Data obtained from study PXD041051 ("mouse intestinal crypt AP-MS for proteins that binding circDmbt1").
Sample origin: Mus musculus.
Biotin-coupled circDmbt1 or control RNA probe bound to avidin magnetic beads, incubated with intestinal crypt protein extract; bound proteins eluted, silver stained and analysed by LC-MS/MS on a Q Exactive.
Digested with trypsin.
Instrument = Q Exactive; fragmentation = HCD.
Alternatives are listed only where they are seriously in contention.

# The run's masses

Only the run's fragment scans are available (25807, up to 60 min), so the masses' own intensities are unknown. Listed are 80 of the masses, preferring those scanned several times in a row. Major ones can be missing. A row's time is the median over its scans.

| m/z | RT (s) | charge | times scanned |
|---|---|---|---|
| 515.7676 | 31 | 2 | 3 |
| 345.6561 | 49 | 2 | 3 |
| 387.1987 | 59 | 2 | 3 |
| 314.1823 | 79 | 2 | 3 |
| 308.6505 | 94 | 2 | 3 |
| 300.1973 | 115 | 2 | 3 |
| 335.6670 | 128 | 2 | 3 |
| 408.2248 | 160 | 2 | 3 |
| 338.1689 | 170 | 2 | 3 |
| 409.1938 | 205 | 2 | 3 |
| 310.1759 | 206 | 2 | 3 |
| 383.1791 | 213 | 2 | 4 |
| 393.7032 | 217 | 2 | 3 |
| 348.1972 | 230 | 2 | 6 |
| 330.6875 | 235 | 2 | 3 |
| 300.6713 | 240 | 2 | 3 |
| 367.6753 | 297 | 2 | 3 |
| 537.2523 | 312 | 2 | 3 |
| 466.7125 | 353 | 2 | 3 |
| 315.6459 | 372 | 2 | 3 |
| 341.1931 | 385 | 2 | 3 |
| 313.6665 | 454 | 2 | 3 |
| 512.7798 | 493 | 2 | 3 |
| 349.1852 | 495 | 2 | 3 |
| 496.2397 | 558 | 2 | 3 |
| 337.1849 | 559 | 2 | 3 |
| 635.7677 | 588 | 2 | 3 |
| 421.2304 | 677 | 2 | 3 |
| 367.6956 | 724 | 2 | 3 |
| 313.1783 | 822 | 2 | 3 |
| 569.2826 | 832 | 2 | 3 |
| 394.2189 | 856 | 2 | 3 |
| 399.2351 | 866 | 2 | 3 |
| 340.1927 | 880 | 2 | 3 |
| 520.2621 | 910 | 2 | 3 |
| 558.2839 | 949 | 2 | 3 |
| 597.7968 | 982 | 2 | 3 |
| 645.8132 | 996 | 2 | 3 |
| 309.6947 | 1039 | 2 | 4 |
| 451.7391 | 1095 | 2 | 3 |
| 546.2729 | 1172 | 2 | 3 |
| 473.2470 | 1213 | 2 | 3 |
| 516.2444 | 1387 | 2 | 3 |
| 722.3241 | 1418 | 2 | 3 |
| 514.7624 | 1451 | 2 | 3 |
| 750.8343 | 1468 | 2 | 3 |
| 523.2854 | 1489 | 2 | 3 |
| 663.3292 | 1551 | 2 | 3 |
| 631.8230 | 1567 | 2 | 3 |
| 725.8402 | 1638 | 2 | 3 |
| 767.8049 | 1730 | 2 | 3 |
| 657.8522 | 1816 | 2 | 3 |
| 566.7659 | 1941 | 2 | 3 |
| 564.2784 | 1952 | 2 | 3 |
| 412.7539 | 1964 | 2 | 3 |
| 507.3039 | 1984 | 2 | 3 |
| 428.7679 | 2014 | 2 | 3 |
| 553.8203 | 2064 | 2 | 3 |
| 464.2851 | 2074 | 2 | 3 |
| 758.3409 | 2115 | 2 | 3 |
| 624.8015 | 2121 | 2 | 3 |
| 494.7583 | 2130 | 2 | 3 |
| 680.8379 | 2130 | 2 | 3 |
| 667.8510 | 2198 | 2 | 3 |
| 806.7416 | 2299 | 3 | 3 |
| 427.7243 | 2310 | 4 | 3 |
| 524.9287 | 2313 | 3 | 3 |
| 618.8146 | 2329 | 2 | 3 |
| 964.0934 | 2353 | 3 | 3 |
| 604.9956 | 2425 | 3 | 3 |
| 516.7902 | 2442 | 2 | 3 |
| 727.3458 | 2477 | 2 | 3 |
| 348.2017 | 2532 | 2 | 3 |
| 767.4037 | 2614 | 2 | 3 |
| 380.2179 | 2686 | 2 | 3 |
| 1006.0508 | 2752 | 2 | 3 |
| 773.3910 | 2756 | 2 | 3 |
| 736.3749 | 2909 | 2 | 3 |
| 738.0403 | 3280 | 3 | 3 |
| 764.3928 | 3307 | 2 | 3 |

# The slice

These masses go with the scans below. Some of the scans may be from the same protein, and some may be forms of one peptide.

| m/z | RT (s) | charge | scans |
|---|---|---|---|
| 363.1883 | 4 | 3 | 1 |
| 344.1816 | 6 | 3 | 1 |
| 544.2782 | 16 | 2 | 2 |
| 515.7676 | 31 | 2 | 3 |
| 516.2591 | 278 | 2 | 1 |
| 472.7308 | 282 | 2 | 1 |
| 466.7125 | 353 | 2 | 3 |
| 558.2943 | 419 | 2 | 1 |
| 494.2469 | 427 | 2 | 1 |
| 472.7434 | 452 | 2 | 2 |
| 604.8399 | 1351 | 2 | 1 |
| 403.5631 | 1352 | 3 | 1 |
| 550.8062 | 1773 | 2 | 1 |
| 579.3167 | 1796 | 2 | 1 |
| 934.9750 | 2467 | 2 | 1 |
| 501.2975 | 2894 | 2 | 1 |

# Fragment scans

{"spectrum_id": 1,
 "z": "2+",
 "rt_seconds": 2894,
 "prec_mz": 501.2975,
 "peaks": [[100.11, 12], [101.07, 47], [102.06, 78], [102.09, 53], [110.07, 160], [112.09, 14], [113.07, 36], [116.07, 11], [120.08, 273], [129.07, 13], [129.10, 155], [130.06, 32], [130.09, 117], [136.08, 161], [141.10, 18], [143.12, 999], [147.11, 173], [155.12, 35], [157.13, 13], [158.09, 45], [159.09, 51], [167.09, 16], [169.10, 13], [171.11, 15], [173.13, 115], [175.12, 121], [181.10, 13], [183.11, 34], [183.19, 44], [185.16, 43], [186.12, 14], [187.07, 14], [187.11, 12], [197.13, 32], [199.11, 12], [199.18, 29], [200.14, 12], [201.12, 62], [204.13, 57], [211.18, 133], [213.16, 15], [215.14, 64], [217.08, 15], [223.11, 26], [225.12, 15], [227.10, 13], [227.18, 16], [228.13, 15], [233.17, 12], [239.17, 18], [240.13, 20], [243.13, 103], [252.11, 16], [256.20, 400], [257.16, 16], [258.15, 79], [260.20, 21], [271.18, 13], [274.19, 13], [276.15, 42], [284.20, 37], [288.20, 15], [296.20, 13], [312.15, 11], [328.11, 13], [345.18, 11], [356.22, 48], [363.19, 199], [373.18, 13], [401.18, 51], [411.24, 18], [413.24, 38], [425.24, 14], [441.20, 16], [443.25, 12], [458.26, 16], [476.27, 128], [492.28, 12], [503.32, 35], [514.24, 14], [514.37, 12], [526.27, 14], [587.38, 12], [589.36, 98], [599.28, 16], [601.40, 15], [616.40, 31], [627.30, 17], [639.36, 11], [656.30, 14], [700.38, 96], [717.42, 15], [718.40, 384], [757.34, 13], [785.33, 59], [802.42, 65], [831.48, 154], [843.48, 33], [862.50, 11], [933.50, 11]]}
Top candidate: [Carbamidomethyl]-LIEILSEK, probability 90%
From: Ribosome-binding protein 1 (Rrbp1, Q99PL5)
Ion assignments: 143.12 a1, 256.20 a2, 718.40 y6, 363.19 y3, 147.11 y1, 129.10 y1-H2O, 831.48 y7, 476.27 y4, 130.09 y1-NH3, 173.13 int(LS-CO), 243.13 int(IE), 589.36 y5, 700.38 y6-H2O, 258.15 y2-H2O, 102.06 immonium E, 215.14 int(IE-CO), 201.12 int(LS), 356.22 int(IEI), 276.15 y2, 413.24 b3, 284.20 b2, 183.11 int(LS-H2O), 199.18 int(IL-CO), 458.26 y4-H2O, 227.18 int(IL), 225.12 int(IE-H2O), 171.11 b1, 217.08 int(SE), 443.25 int(EILS), 345.18 y3-H2O

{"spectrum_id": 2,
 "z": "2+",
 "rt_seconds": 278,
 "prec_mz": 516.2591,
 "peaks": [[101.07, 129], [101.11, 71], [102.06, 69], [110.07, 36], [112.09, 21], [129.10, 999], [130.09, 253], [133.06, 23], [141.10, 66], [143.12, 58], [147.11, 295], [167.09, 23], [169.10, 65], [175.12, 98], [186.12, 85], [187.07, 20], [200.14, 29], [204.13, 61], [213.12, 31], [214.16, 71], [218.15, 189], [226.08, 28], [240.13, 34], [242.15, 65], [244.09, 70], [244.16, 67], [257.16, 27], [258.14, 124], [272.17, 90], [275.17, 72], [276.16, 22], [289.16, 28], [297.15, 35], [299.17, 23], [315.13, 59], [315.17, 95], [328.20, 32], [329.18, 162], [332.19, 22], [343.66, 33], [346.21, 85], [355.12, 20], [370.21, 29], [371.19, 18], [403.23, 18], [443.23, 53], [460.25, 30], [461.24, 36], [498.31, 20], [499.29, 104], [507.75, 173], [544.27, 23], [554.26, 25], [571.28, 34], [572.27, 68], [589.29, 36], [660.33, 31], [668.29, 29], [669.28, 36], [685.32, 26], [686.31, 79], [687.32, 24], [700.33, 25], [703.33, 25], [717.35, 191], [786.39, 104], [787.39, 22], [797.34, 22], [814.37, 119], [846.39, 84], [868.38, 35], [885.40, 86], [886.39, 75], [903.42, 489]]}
Top candidate: KGEGAQN[Deamidated]QAK, probability 98%
From: Ribosome-binding protein 1 (Rrbp1, Q99PL5)
Ion assignments: 129.10 y1-H2O, 903.42 y9, 147.11 y1, 130.09 y1-NH3, 717.35 y7, 218.15 y2, 507.75 prec-NH3 2+, 329.18 y3-NH3, 101.07 immonium Q, 814.37 b8, 315.17 b3, 885.40 b9, 346.21 y3, 186.12 b2, 846.39 y8, 686.31 b7, 886.39 y9-NH3, 101.11 a1, 244.09 int(QN[Deamidated]), 102.06 immonium E, 572.27 y5-NH3, 169.10 b2-NH3, 315.13 int(AQN[Deamidated]), 669.28 b7-NH3, 461.24 y4, 589.29 y5, 868.38 b9-NH3, 297.15 b3-H2O, 571.28 b6, 343.66 b7 2+, 328.20 y3-H2O, 660.33 y6, 668.29 b7-H2O, 200.14 y2-H2O, 700.33 y7-NH3, 554.26 b6-NH3, 797.34 b8-NH3, 187.07 int(GE)

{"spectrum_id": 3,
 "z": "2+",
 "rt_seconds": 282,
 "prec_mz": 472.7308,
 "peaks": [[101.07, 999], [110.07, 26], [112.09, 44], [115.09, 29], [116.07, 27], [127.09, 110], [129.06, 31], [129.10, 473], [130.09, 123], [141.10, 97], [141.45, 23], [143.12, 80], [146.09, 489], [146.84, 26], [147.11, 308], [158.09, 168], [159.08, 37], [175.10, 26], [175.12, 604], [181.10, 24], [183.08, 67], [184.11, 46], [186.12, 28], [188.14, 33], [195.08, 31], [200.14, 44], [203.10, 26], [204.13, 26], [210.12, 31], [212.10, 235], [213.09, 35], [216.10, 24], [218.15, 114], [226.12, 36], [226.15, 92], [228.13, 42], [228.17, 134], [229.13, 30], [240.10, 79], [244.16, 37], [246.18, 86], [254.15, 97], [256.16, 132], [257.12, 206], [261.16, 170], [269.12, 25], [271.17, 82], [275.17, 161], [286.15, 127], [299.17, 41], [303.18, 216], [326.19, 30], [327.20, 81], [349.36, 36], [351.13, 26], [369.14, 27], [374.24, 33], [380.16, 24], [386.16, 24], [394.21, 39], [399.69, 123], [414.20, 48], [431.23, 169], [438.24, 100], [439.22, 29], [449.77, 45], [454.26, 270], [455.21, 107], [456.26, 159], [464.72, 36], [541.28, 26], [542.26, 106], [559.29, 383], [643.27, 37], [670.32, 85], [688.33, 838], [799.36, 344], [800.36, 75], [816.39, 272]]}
Top candidate: [Carbamidomethyl]-AQEQQQR, probability 85%
From: Ribosome-binding protein 1 (Rrbp1, Q99PL5)
Ion assignments: 101.07 a1, 688.33 y5, 175.12 y1, 559.29 y4, 799.36 y6-NH3, 816.39 y6, 303.18 y2, 257.12 b2, 431.23 y3, 158.09 y1-NH3, 286.15 y2-NH3, 399.69 y6-H2O 2+, 542.26 y4-NH3, 670.32 y5-H2O, 240.10 b2-NH3, 414.20 y3-NH3, 112.09 immonium R-NH3, 129.06 b1, 229.13 a2, 369.14 b3-NH3, 541.28 y4-H2O, 386.16 b3

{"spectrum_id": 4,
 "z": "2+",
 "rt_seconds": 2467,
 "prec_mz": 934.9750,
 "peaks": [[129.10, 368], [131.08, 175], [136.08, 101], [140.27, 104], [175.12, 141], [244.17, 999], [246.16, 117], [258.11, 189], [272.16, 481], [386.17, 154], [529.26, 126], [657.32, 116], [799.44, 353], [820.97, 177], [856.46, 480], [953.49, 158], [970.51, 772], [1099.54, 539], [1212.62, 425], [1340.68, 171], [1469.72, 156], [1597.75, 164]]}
Top candidate: [Carbamidomethyl]-TLQEQLENGPNTQLAR, probability 55%
From: Ribosome-binding protein 1 (Rrbp1, Q99PL5), if the peptide is right
Ion assignments: 244.17 a2, 970.51 y9, 1099.54 y10, 272.16 b2, 856.46 y8, 1212.62 y11, 799.44 y7, 258.11 int(QE), 131.08 a1, 1340.68 y12, 953.49 y9-NH3, 1469.72 y13, 386.17 int(QEQ), 175.12 y1, 529.26 b4, 246.16 y2, 657.32 b5

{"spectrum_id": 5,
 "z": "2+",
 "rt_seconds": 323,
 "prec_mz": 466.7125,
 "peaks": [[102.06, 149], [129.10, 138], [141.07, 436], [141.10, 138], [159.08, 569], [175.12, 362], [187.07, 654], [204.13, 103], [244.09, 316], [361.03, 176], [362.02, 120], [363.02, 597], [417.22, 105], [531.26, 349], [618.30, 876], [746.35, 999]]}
Top candidate: GEGASNQNR, probability 99%
From: Ribosome-binding protein 1 (Rrbp1, Q99PL5)
Ion assignments: 746.35 y7, 618.30 y5, 187.07 b2, 159.08 a2, 175.12 y1, 531.26 y4, 244.09 b3, 102.06 immonium E, 417.22 y3

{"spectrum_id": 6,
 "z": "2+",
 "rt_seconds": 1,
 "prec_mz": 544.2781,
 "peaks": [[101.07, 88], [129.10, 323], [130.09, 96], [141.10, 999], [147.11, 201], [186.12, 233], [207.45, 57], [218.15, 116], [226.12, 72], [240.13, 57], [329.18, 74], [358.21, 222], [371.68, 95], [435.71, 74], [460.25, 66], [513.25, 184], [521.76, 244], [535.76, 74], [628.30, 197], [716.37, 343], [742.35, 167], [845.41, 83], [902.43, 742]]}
Top candidate: KGEANQNQAK, probability 95%
From: Ribosome-binding protein 1 (Rrbp1, Q99PL5)
Ion assignments: 902.43 y8, 129.10 y1-H2O, 186.12 b2, 147.11 y1, 628.30 b6, 742.35 b7, 218.15 y2, 130.09 y1-NH3, 371.68 b7 2+, 101.07 immonium Q, 329.18 y3-NH3, 535.76 prec-NH3 2+, 460.25 y4

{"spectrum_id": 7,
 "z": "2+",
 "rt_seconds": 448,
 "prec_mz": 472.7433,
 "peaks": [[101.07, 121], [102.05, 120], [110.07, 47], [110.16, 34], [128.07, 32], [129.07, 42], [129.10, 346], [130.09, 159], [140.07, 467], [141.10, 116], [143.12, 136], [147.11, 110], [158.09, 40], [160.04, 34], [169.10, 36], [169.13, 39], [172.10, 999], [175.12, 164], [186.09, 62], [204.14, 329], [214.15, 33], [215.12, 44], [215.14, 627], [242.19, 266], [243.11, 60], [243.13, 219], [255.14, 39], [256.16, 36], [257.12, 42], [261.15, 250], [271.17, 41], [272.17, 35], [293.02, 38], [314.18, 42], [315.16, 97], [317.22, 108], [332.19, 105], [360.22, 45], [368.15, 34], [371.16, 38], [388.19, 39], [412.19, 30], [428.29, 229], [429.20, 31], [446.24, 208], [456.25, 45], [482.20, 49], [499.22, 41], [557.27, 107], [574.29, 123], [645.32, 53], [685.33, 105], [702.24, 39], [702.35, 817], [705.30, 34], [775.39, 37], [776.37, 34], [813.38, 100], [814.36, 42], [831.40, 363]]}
Top candidate: IEGAQNQGK, probability 99%
From: Ribosome-binding protein 1 (Rrbp1, Q99PL5)
Ion assignments: 702.35 y7, 215.14 a2, 831.40 y8, 129.10 y1-H2O, 204.14 y2, 243.13 b2, 446.24 y4, 130.09 y1-NH3, 574.29 y5, 101.07 immonium Q, 102.05 immonium E, 147.11 y1, 557.27 y5-NH3, 685.33 y7-NH3, 332.19 y3, 813.38 y8-H2O, 315.16 y3-NH3, 186.09 int(QG), 243.11 int(QN), 645.32 y6, 129.07 int(GA), 314.18 y3-H2O, 814.36 y8-NH3, 257.12 int(GAQ), 158.09 int(QG-CO), 371.16 int(QNQ), 429.20 y4-NH3

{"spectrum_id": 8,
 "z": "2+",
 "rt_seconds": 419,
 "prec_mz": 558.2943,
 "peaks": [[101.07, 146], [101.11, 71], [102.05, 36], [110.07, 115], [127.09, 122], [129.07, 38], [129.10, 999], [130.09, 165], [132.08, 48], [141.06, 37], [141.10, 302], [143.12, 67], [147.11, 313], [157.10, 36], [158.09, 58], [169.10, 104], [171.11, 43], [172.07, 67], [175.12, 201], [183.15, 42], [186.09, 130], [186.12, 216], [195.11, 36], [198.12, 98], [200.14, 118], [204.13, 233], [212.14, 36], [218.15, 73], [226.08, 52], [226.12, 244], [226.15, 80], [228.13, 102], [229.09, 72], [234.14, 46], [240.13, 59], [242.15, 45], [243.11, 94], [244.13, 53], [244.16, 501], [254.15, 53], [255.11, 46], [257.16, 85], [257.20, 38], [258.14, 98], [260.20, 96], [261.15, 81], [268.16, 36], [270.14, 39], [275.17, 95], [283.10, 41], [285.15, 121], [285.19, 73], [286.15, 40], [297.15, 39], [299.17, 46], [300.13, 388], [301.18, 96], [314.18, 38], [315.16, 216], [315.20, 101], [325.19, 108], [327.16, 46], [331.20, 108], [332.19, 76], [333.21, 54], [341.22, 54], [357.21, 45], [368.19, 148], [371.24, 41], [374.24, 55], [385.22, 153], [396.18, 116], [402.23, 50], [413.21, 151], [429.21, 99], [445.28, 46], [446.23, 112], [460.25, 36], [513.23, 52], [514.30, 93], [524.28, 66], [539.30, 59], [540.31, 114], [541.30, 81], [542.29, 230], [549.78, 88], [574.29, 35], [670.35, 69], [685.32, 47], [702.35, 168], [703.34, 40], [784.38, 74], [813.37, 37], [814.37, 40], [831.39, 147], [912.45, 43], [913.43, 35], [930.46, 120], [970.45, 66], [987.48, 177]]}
Top candidate: KGVEGAQNQGK, probability 99%
From: Ribosome-binding protein 1 (Rrbp1, Q99PL5)
Ion assignments: 129.10 y1-H2O, 300.13 int(NQG), 147.11 y1, 204.13 y2, 542.29 b6, 186.12 b2, 315.16 y3-NH3, 987.48 y10, 702.35 y7, 130.09 y1-NH3, 831.39 y8, 101.07 immonium Q, 930.46 y9, 446.23 y4, 169.10 b2-NH3, 429.21 y4-NH3, 514.30 a6, 549.78 prec-NH3 2+, 332.19 y3, 784.38 b8, 285.19 b3, 101.11 a1, 670.35 b7, 970.45 y10-NH3, 524.28 b6-H2O, 685.32 y7-NH3, 327.16 b7-NH3 2+, 912.45 b9, 814.37 y8-NH3, 257.20 a3, 314.18 y3-H2O, 813.37 y8-H2O, 268.16 b3-NH3, 102.05 immonium E, 574.29 y5, 913.43 y9-NH3

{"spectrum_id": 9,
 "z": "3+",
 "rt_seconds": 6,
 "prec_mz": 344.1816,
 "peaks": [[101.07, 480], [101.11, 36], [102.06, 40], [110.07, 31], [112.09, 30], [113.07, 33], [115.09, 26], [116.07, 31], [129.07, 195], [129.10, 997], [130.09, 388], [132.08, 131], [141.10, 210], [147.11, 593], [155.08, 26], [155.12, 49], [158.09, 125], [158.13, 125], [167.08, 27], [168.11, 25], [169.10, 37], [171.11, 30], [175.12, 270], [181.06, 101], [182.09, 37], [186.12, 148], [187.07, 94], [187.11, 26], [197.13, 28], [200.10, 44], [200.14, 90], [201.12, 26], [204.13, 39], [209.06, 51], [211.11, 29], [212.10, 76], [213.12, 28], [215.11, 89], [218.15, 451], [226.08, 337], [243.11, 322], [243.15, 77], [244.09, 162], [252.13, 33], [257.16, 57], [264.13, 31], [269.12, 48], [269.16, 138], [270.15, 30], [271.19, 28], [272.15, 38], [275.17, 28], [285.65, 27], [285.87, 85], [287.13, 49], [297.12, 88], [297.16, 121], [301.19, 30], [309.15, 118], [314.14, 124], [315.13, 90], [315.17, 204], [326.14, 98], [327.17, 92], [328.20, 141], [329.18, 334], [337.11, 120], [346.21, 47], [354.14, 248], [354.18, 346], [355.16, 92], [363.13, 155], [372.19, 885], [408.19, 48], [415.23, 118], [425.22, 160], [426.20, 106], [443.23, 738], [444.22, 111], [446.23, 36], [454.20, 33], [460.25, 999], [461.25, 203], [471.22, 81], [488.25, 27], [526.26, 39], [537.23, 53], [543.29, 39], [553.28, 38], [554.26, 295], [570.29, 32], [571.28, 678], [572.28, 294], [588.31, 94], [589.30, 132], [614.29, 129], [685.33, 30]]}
Compared with scan 2, the neutral mass is about 0.98 Da lighter. The peaks in common include scan 2's b2, b3, b6, y1, y2 and y3. Moved by the same mass: that scan's b7 to 685.33, y4 to 460.25, y5 to 588.31.
Top candidate: KGEGAQNQAK, probability 99%
From: Ribosome-binding protein 1 (Rrbp1, Q99PL5)
Ion assignments: 460.25 y4, 129.10 y1-H2O, 372.19 b4, 443.23 b5, 571.28 b6, 147.11 y1, 101.07 immonium Q, 218.15 y2, 130.09 y1-NH3, 354.18 b4-H2O, 226.08 int(GEG-H2O), 329.18 y3-NH3, 243.11 int(QN), 554.26 b6-NH3, 315.17 b3, 129.07 int(GA), 244.09 int(GEG), 186.12 b2, 328.20 y3-H2O, 158.13 a2, 314.14 int(AQN), 297.16 b3-H2O, 415.23 a5, 426.20 b5-NH3, 187.07 int(GE), 588.31 y5, 355.16 b4-NH3, 200.14 y2-H2O, 315.13 int(GEGA), 215.11 int(QN-CO), 346.21 y3, 200.10 int(AQ), 102.06 immonium E, 543.29 a6, 169.10 b2-NH3, 101.11 a1, 685.33 b7, 201.12 y2-NH3, 168.11 b2-H2O

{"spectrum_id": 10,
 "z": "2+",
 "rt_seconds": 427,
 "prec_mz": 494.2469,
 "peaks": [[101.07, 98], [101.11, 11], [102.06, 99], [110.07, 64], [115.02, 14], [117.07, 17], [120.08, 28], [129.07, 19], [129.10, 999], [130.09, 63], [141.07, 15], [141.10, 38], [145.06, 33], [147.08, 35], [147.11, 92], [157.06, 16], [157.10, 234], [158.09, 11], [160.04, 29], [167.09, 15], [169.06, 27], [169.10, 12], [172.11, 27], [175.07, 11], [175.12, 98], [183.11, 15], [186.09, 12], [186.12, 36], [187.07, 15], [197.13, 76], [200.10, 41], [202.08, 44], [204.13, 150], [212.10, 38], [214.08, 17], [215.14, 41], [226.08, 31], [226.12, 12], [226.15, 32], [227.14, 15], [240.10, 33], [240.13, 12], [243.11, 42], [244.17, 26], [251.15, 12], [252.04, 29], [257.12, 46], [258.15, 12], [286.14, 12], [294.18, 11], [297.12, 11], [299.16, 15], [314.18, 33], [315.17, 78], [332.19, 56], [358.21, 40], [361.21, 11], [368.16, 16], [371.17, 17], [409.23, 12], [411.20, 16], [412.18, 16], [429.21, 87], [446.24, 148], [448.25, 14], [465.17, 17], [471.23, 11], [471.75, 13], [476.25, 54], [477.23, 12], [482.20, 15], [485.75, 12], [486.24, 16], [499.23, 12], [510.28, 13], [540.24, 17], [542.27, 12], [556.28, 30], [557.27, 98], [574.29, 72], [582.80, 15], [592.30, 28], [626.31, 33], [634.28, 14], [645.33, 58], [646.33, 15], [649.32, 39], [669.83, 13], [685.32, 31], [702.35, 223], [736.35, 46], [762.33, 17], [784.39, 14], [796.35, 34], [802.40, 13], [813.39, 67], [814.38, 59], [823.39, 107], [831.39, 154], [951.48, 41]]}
Relative to scan 8, this peptide measures about 128.09 Da lighter. The peaks in common include that scan's y1, y2, y3, y4, y5, y7 and y8. Moved by the same mass: scan 8's b3 to 157.10 (b2 here).
Top candidate: GVEGAQNQGK, probability 99%
From: Ribosome-binding protein 1 (Rrbp1, Q99PL5)
Ion assignments: 129.10 a2, 157.10 b2, 702.35 y7, 831.39 y8, 204.13 y2, 446.24 y4, 102.06 immonium E, 101.07 immonium Q, 557.27 y5-NH3, 147.11 y1, 429.21 y4-NH3, 315.17 y3-NH3, 574.29 y5, 813.39 y8-H2O, 130.09 y1-NH3, 814.38 y8-NH3, 645.33 y6, 332.19 y3, 257.12 int(GAQ), 243.11 int(QN), 200.10 int(AQ), 186.12 y2-H2O, 314.18 y3-H2O, 685.32 y7-NH3, 169.06 int(EG-H2O), 172.11 int(AQ-CO), 129.07 int(GA), 371.17 int(QNQ), 187.07 int(EG), 258.15 a3, 286.14 b3, 186.09 int(QG), 101.11 immonium K, 158.09 int(QG-CO)

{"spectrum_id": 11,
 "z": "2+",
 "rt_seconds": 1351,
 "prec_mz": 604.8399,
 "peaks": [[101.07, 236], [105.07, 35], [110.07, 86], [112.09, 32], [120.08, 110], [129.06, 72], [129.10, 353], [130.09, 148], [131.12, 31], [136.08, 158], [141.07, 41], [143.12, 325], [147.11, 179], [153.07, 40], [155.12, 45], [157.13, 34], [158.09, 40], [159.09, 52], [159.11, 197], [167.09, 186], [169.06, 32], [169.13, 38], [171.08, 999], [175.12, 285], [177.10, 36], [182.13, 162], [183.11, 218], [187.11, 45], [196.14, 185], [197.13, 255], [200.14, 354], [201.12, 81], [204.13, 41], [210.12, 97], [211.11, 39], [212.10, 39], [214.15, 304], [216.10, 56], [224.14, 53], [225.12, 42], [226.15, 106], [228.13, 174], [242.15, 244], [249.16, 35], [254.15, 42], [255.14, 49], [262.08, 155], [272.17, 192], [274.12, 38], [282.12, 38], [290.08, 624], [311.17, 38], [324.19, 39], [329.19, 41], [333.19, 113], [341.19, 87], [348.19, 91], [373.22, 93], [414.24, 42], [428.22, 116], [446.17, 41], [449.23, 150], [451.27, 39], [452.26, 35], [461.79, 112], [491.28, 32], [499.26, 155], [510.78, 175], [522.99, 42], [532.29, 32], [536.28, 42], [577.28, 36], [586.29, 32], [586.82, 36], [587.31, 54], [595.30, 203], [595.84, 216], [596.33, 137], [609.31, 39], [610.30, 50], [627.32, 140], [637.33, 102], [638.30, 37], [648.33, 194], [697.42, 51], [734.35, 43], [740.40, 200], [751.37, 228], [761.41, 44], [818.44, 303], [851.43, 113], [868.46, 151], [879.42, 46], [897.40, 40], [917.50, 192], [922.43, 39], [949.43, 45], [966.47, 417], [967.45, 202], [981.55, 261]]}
Top candidate: QVLQLQASH[Carbamidomethyl]K, probability 75%
From: Ribosome-binding protein 1 (Rrbp1, Q99PL5), if the peptide is right
Ion assignments: 200.14 a2, 129.10 y1-H2O, 981.55 y8, 101.07 a1, 595.84 prec-H2O 2+, 740.40 y6, 147.11 y1, 228.13 b2, 499.26 y4, 868.46 y7, 130.09 y1-NH3, 627.32 y5, 596.33 prec-NH3 2+, 428.22 y3, 851.43 y7-NH3, 210.12 b2-H2O, 341.19 y2, 110.07 immonium H, 610.30 y5-NH3, 609.31 y5-H2O, 211.11 b2-NH3, 324.19 b3-NH3, 491.28 y8 2+

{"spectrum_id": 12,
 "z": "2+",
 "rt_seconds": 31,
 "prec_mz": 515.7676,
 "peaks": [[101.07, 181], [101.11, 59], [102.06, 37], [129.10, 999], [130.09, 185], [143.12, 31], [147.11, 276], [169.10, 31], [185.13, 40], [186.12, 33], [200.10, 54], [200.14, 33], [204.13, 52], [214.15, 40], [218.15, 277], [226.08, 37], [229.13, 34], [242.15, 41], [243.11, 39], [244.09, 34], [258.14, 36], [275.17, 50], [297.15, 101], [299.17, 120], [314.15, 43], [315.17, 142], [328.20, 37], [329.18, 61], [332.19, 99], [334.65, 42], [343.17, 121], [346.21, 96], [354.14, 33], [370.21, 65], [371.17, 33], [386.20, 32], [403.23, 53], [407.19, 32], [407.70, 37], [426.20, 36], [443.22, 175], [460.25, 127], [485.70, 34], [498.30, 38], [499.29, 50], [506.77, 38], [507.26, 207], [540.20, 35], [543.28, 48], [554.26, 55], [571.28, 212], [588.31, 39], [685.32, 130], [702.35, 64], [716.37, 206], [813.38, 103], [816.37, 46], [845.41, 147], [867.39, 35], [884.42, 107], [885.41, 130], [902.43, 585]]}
The same neutral mass as scan 9, at another charge and at about the same time. The peaks in common include that scan's b5, b6, b7, y1, y2, y3, y4 and y5.
Top candidate: KGEGAQNQAK, probability 99%
From: Ribosome-binding protein 1 (Rrbp1, Q99PL5)
Ion assignments: 129.10 y1-H2O, 902.43 y9, 218.15 y2, 147.11 y1, 571.28 b6, 507.26 prec-NH3 2+, 716.37 y7, 130.09 y1-NH3, 101.07 immonium Q, 443.22 b5, 845.41 y8, 315.17 b3, 685.32 b7, 885.41 y9-NH3, 460.25 y4, 343.17 b7 2+, 884.42 b9, 813.38 b8, 297.15 b3-H2O, 346.21 y3, 329.18 y3-NH3, 101.11 a1, 554.26 b6-NH3, 200.10 int(AQ), 543.28 a6, 314.15 int(AQN), 334.65 b7-NH3 2+, 588.31 y5, 243.11 int(QN), 506.77 prec-H2O 2+, 226.08 int(GEG-H2O), 328.20 y3-H2O, 102.06 immonium E, 426.20 b5-NH3, 867.39 b9-NH3, 244.09 int(GEG), 186.12 b2, 200.14 y2-H2O, 371.17 int(QNQ), 407.19 b8 2+, 169.10 b2-NH3

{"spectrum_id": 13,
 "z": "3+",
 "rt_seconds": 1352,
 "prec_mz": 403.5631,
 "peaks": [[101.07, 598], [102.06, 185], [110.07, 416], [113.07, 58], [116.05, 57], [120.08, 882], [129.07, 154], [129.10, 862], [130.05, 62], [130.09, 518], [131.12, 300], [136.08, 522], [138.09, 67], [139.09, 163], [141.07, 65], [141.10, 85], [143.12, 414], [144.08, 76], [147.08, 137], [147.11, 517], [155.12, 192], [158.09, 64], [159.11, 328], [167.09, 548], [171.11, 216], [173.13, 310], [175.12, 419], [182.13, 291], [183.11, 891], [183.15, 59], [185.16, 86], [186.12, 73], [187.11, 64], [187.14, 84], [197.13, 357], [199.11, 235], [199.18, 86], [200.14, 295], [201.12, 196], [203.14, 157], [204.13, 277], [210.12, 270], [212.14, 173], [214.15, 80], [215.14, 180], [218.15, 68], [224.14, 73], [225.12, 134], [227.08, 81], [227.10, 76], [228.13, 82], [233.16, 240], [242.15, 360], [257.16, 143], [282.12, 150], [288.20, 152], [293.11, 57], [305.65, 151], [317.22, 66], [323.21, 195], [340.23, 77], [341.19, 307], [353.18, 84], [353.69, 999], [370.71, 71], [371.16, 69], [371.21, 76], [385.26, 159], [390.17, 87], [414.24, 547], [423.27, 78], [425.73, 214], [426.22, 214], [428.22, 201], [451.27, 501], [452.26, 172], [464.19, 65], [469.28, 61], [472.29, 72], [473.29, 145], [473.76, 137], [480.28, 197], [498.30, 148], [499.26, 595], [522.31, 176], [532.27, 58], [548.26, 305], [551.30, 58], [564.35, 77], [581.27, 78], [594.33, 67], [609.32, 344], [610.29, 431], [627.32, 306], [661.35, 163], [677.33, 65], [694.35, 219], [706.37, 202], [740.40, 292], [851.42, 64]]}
Top candidate: QVLQLQASH[Carbamidomethyl]K, probability 75%
From: Ribosome-binding protein 1 (Rrbp1, Q99PL5), if the peptide is right
Ion assignments: 129.10 y1-H2O, 101.07 a1, 499.26 y4, 130.09 y1-NH3, 147.11 y1, 451.27 b4-H2O, 610.29 y5-NH3, 110.07 immonium H, 341.19 y2, 627.32 y5, 200.14 a2, 740.40 y6, 210.12 b2-H2O, 425.73 y7-H2O 2+, 426.22 y7-NH3 2+, 428.22 y3, 323.21 b3-H2O, 305.65 y5-NH3 2+, 228.13 b2, 564.35 b5-H2O, 370.71 y6 2+, 469.28 b4

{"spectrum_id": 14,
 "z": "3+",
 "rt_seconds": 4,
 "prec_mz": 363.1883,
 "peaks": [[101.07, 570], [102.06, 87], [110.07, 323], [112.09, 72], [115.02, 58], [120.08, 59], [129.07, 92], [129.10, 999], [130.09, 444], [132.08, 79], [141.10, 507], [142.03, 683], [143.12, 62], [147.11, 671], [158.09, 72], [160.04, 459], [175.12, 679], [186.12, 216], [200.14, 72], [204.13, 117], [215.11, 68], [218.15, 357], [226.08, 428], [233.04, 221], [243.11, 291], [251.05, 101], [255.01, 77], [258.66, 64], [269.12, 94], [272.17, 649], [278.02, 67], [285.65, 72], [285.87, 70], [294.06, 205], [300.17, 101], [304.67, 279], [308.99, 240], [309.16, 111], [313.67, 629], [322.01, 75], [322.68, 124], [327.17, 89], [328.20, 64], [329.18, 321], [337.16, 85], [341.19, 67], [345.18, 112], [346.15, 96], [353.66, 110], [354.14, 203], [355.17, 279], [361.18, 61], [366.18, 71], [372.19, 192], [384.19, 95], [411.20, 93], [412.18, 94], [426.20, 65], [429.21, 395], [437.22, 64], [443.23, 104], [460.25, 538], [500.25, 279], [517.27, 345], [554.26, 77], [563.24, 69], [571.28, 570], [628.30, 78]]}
Against scan 9, this peptide measures about 57.02 Da heavier. Recurring here: that scan's y1, y2 and y4. Shifted by that mass: scan 9's b3 to 372.19, b4 to 429.21, b5 to 500.25, b6 to 628.30.
Top candidate: [Carbamidomethyl]-KGEGAQNQAK, probability 75% / K[Carbamidomethyl]GEGAQNQAK, probability 5% / KGE[Carbamidomethyl]GAQNQAK, probability 5%
These differ only in where the modification sits.
From: Ribosome-binding protein 1 (Rrbp1, Q99PL5)
Ion assignments, assuming the first: 129.10 y1-H2O, 147.11 y1, 101.07 immonium Q, 571.28 y5-NH3, 460.25 y4, 130.09 y1-NH3, 429.21 b4, 218.15 y2, 329.18 y3-NH3, 500.25 b5, 186.12 b1, 372.19 b3, 443.23 y4-NH3, 412.18 b4-NH3, 411.20 b4-H2O, 102.06 immonium E, 628.30 b6, 200.14 y2-H2O, 328.20 y3-H2O

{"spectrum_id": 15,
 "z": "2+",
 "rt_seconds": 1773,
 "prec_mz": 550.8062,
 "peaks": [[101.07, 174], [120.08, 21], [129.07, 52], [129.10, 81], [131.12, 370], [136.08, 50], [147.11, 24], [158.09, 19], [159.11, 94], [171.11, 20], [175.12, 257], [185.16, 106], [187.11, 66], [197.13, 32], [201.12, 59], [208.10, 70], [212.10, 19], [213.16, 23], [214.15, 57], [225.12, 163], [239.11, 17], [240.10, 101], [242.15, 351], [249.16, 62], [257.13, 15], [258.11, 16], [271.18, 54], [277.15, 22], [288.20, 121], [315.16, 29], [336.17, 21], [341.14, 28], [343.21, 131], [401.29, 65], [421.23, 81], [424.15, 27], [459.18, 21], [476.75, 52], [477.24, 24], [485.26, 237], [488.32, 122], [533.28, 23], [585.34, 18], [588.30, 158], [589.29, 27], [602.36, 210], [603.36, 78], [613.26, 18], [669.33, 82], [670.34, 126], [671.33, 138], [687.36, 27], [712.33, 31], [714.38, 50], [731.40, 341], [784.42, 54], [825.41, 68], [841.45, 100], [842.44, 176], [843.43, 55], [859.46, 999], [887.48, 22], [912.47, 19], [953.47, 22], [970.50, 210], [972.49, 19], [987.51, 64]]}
Top candidate: LQQENSILR, probability 99%
From: Ribosome-binding protein 1 (Rrbp1, Q99PL5)
Ion assignments: 859.46 y7, 242.15 b2, 731.40 y6, 175.12 y1, 485.26 y8-H2O 2+, 602.36 y5, 970.50 y8-NH3, 842.44 y7-NH3, 101.07 immonium Q, 225.12 b2-NH3, 488.32 y4, 288.20 y2, 240.10 int(QE-H2O), 841.45 y7-H2O, 421.23 y7-H2O 2+, 401.29 y3, 987.51 y8, 201.12 int(SI), 214.15 a2, 271.18 y2-NH3, 714.38 y6-NH3, 315.16 int(NSI), 158.09 y1-NH3, 585.34 y5-NH3, 258.11 int(QE), 257.13 int(QQ)

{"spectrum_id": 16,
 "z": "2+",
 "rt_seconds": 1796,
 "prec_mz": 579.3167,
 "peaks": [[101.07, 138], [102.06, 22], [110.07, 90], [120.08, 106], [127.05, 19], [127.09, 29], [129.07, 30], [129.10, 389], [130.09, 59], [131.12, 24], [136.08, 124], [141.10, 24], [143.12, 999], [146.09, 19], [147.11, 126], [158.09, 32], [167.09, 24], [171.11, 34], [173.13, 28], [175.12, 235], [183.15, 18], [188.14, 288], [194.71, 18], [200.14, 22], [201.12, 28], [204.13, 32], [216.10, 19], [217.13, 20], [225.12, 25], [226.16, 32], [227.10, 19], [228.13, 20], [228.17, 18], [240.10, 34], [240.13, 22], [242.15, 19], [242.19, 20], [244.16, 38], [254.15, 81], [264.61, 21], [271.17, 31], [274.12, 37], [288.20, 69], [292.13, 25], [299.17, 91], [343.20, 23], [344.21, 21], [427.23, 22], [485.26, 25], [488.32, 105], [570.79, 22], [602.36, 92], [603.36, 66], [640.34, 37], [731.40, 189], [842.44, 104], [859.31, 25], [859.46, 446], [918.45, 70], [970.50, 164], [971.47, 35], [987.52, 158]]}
Relative to scan 15, the neutral mass is about 57.02 Da heavier. Recurring here: scan 15's y1, y2, y4, y5, y6, y7 and y8. Moved by the same mass: that scan's b2 to 299.17.
Top candidate: [Carbamidomethyl]-LQQENSILR, probability 90%
From: Ribosome-binding protein 1 (Rrbp1, Q99PL5)
Ion assignments: 143.12 a1, 859.46 y7, 175.12 y1, 731.40 y6, 970.50 y8-NH3, 987.52 y8, 101.07 immonium Q, 488.32 y4, 842.44 y7-NH3, 602.36 y5, 299.17 b2, 288.20 y2, 171.11 b1, 158.09 y1-NH3, 271.17 a2, 173.13 int(SI-CO), 201.12 int(SI), 485.26 y8-H2O 2+, 427.23 b3, 102.06 immonium E

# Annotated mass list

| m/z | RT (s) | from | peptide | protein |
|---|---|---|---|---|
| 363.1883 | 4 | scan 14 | [Carbamidomethyl]-KGEGAQNQAK (site uncertain) | Rrbp1 |
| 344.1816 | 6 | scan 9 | KGEGAQNQAK | Rrbp1 |
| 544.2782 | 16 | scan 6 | KGEANQNQAK | Rrbp1 |
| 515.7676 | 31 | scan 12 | KGEGAQNQAK | Rrbp1 |
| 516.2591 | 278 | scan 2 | KGEGAQN[Deamidated]QAK | Rrbp1 |
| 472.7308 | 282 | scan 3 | [Carbamidomethyl]-AQEQQQR | Rrbp1 |
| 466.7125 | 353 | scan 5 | GEGASNQNR | Rrbp1 |
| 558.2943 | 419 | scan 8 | KGVEGAQNQGK | Rrbp1 |
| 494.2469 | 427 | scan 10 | GVEGAQNQGK | Rrbp1 |
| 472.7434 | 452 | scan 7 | IEGAQNQGK | Rrbp1 |
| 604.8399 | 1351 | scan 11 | QVLQLQASH[Carbamidomethyl]K (uncertain) | Rrbp1, if the peptide is right |
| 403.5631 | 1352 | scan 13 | QVLQLQASH[Carbamidomethyl]K (uncertain) | Rrbp1, if the peptide is right |
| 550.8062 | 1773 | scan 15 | LQQENSILR | Rrbp1 |
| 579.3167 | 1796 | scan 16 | [Carbamidomethyl]-LQQENSILR | Rrbp1 |
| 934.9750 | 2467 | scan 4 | [Carbamidomethyl]-TLQEQLENGPNTQLAR (uncertain) | Rrbp1, if the peptide is right |
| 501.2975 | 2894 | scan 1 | [Carbamidomethyl]-LIEILSEK | Rrbp1 |

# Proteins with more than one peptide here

- Scans 1, 2, 3, 5, 6, 7, 8, 9, 10, 12, 14, 15 and 16: 9 peptides of Ribosome-binding protein 1 (Rrbp1, Q99PL5). These scans cover residues 220-229, 380-400, 432-440, 733-741, 873-880, 1001-1009 and 1111-1117 of its 1605 residues. Scans 4, 11 and 13 may belong here too.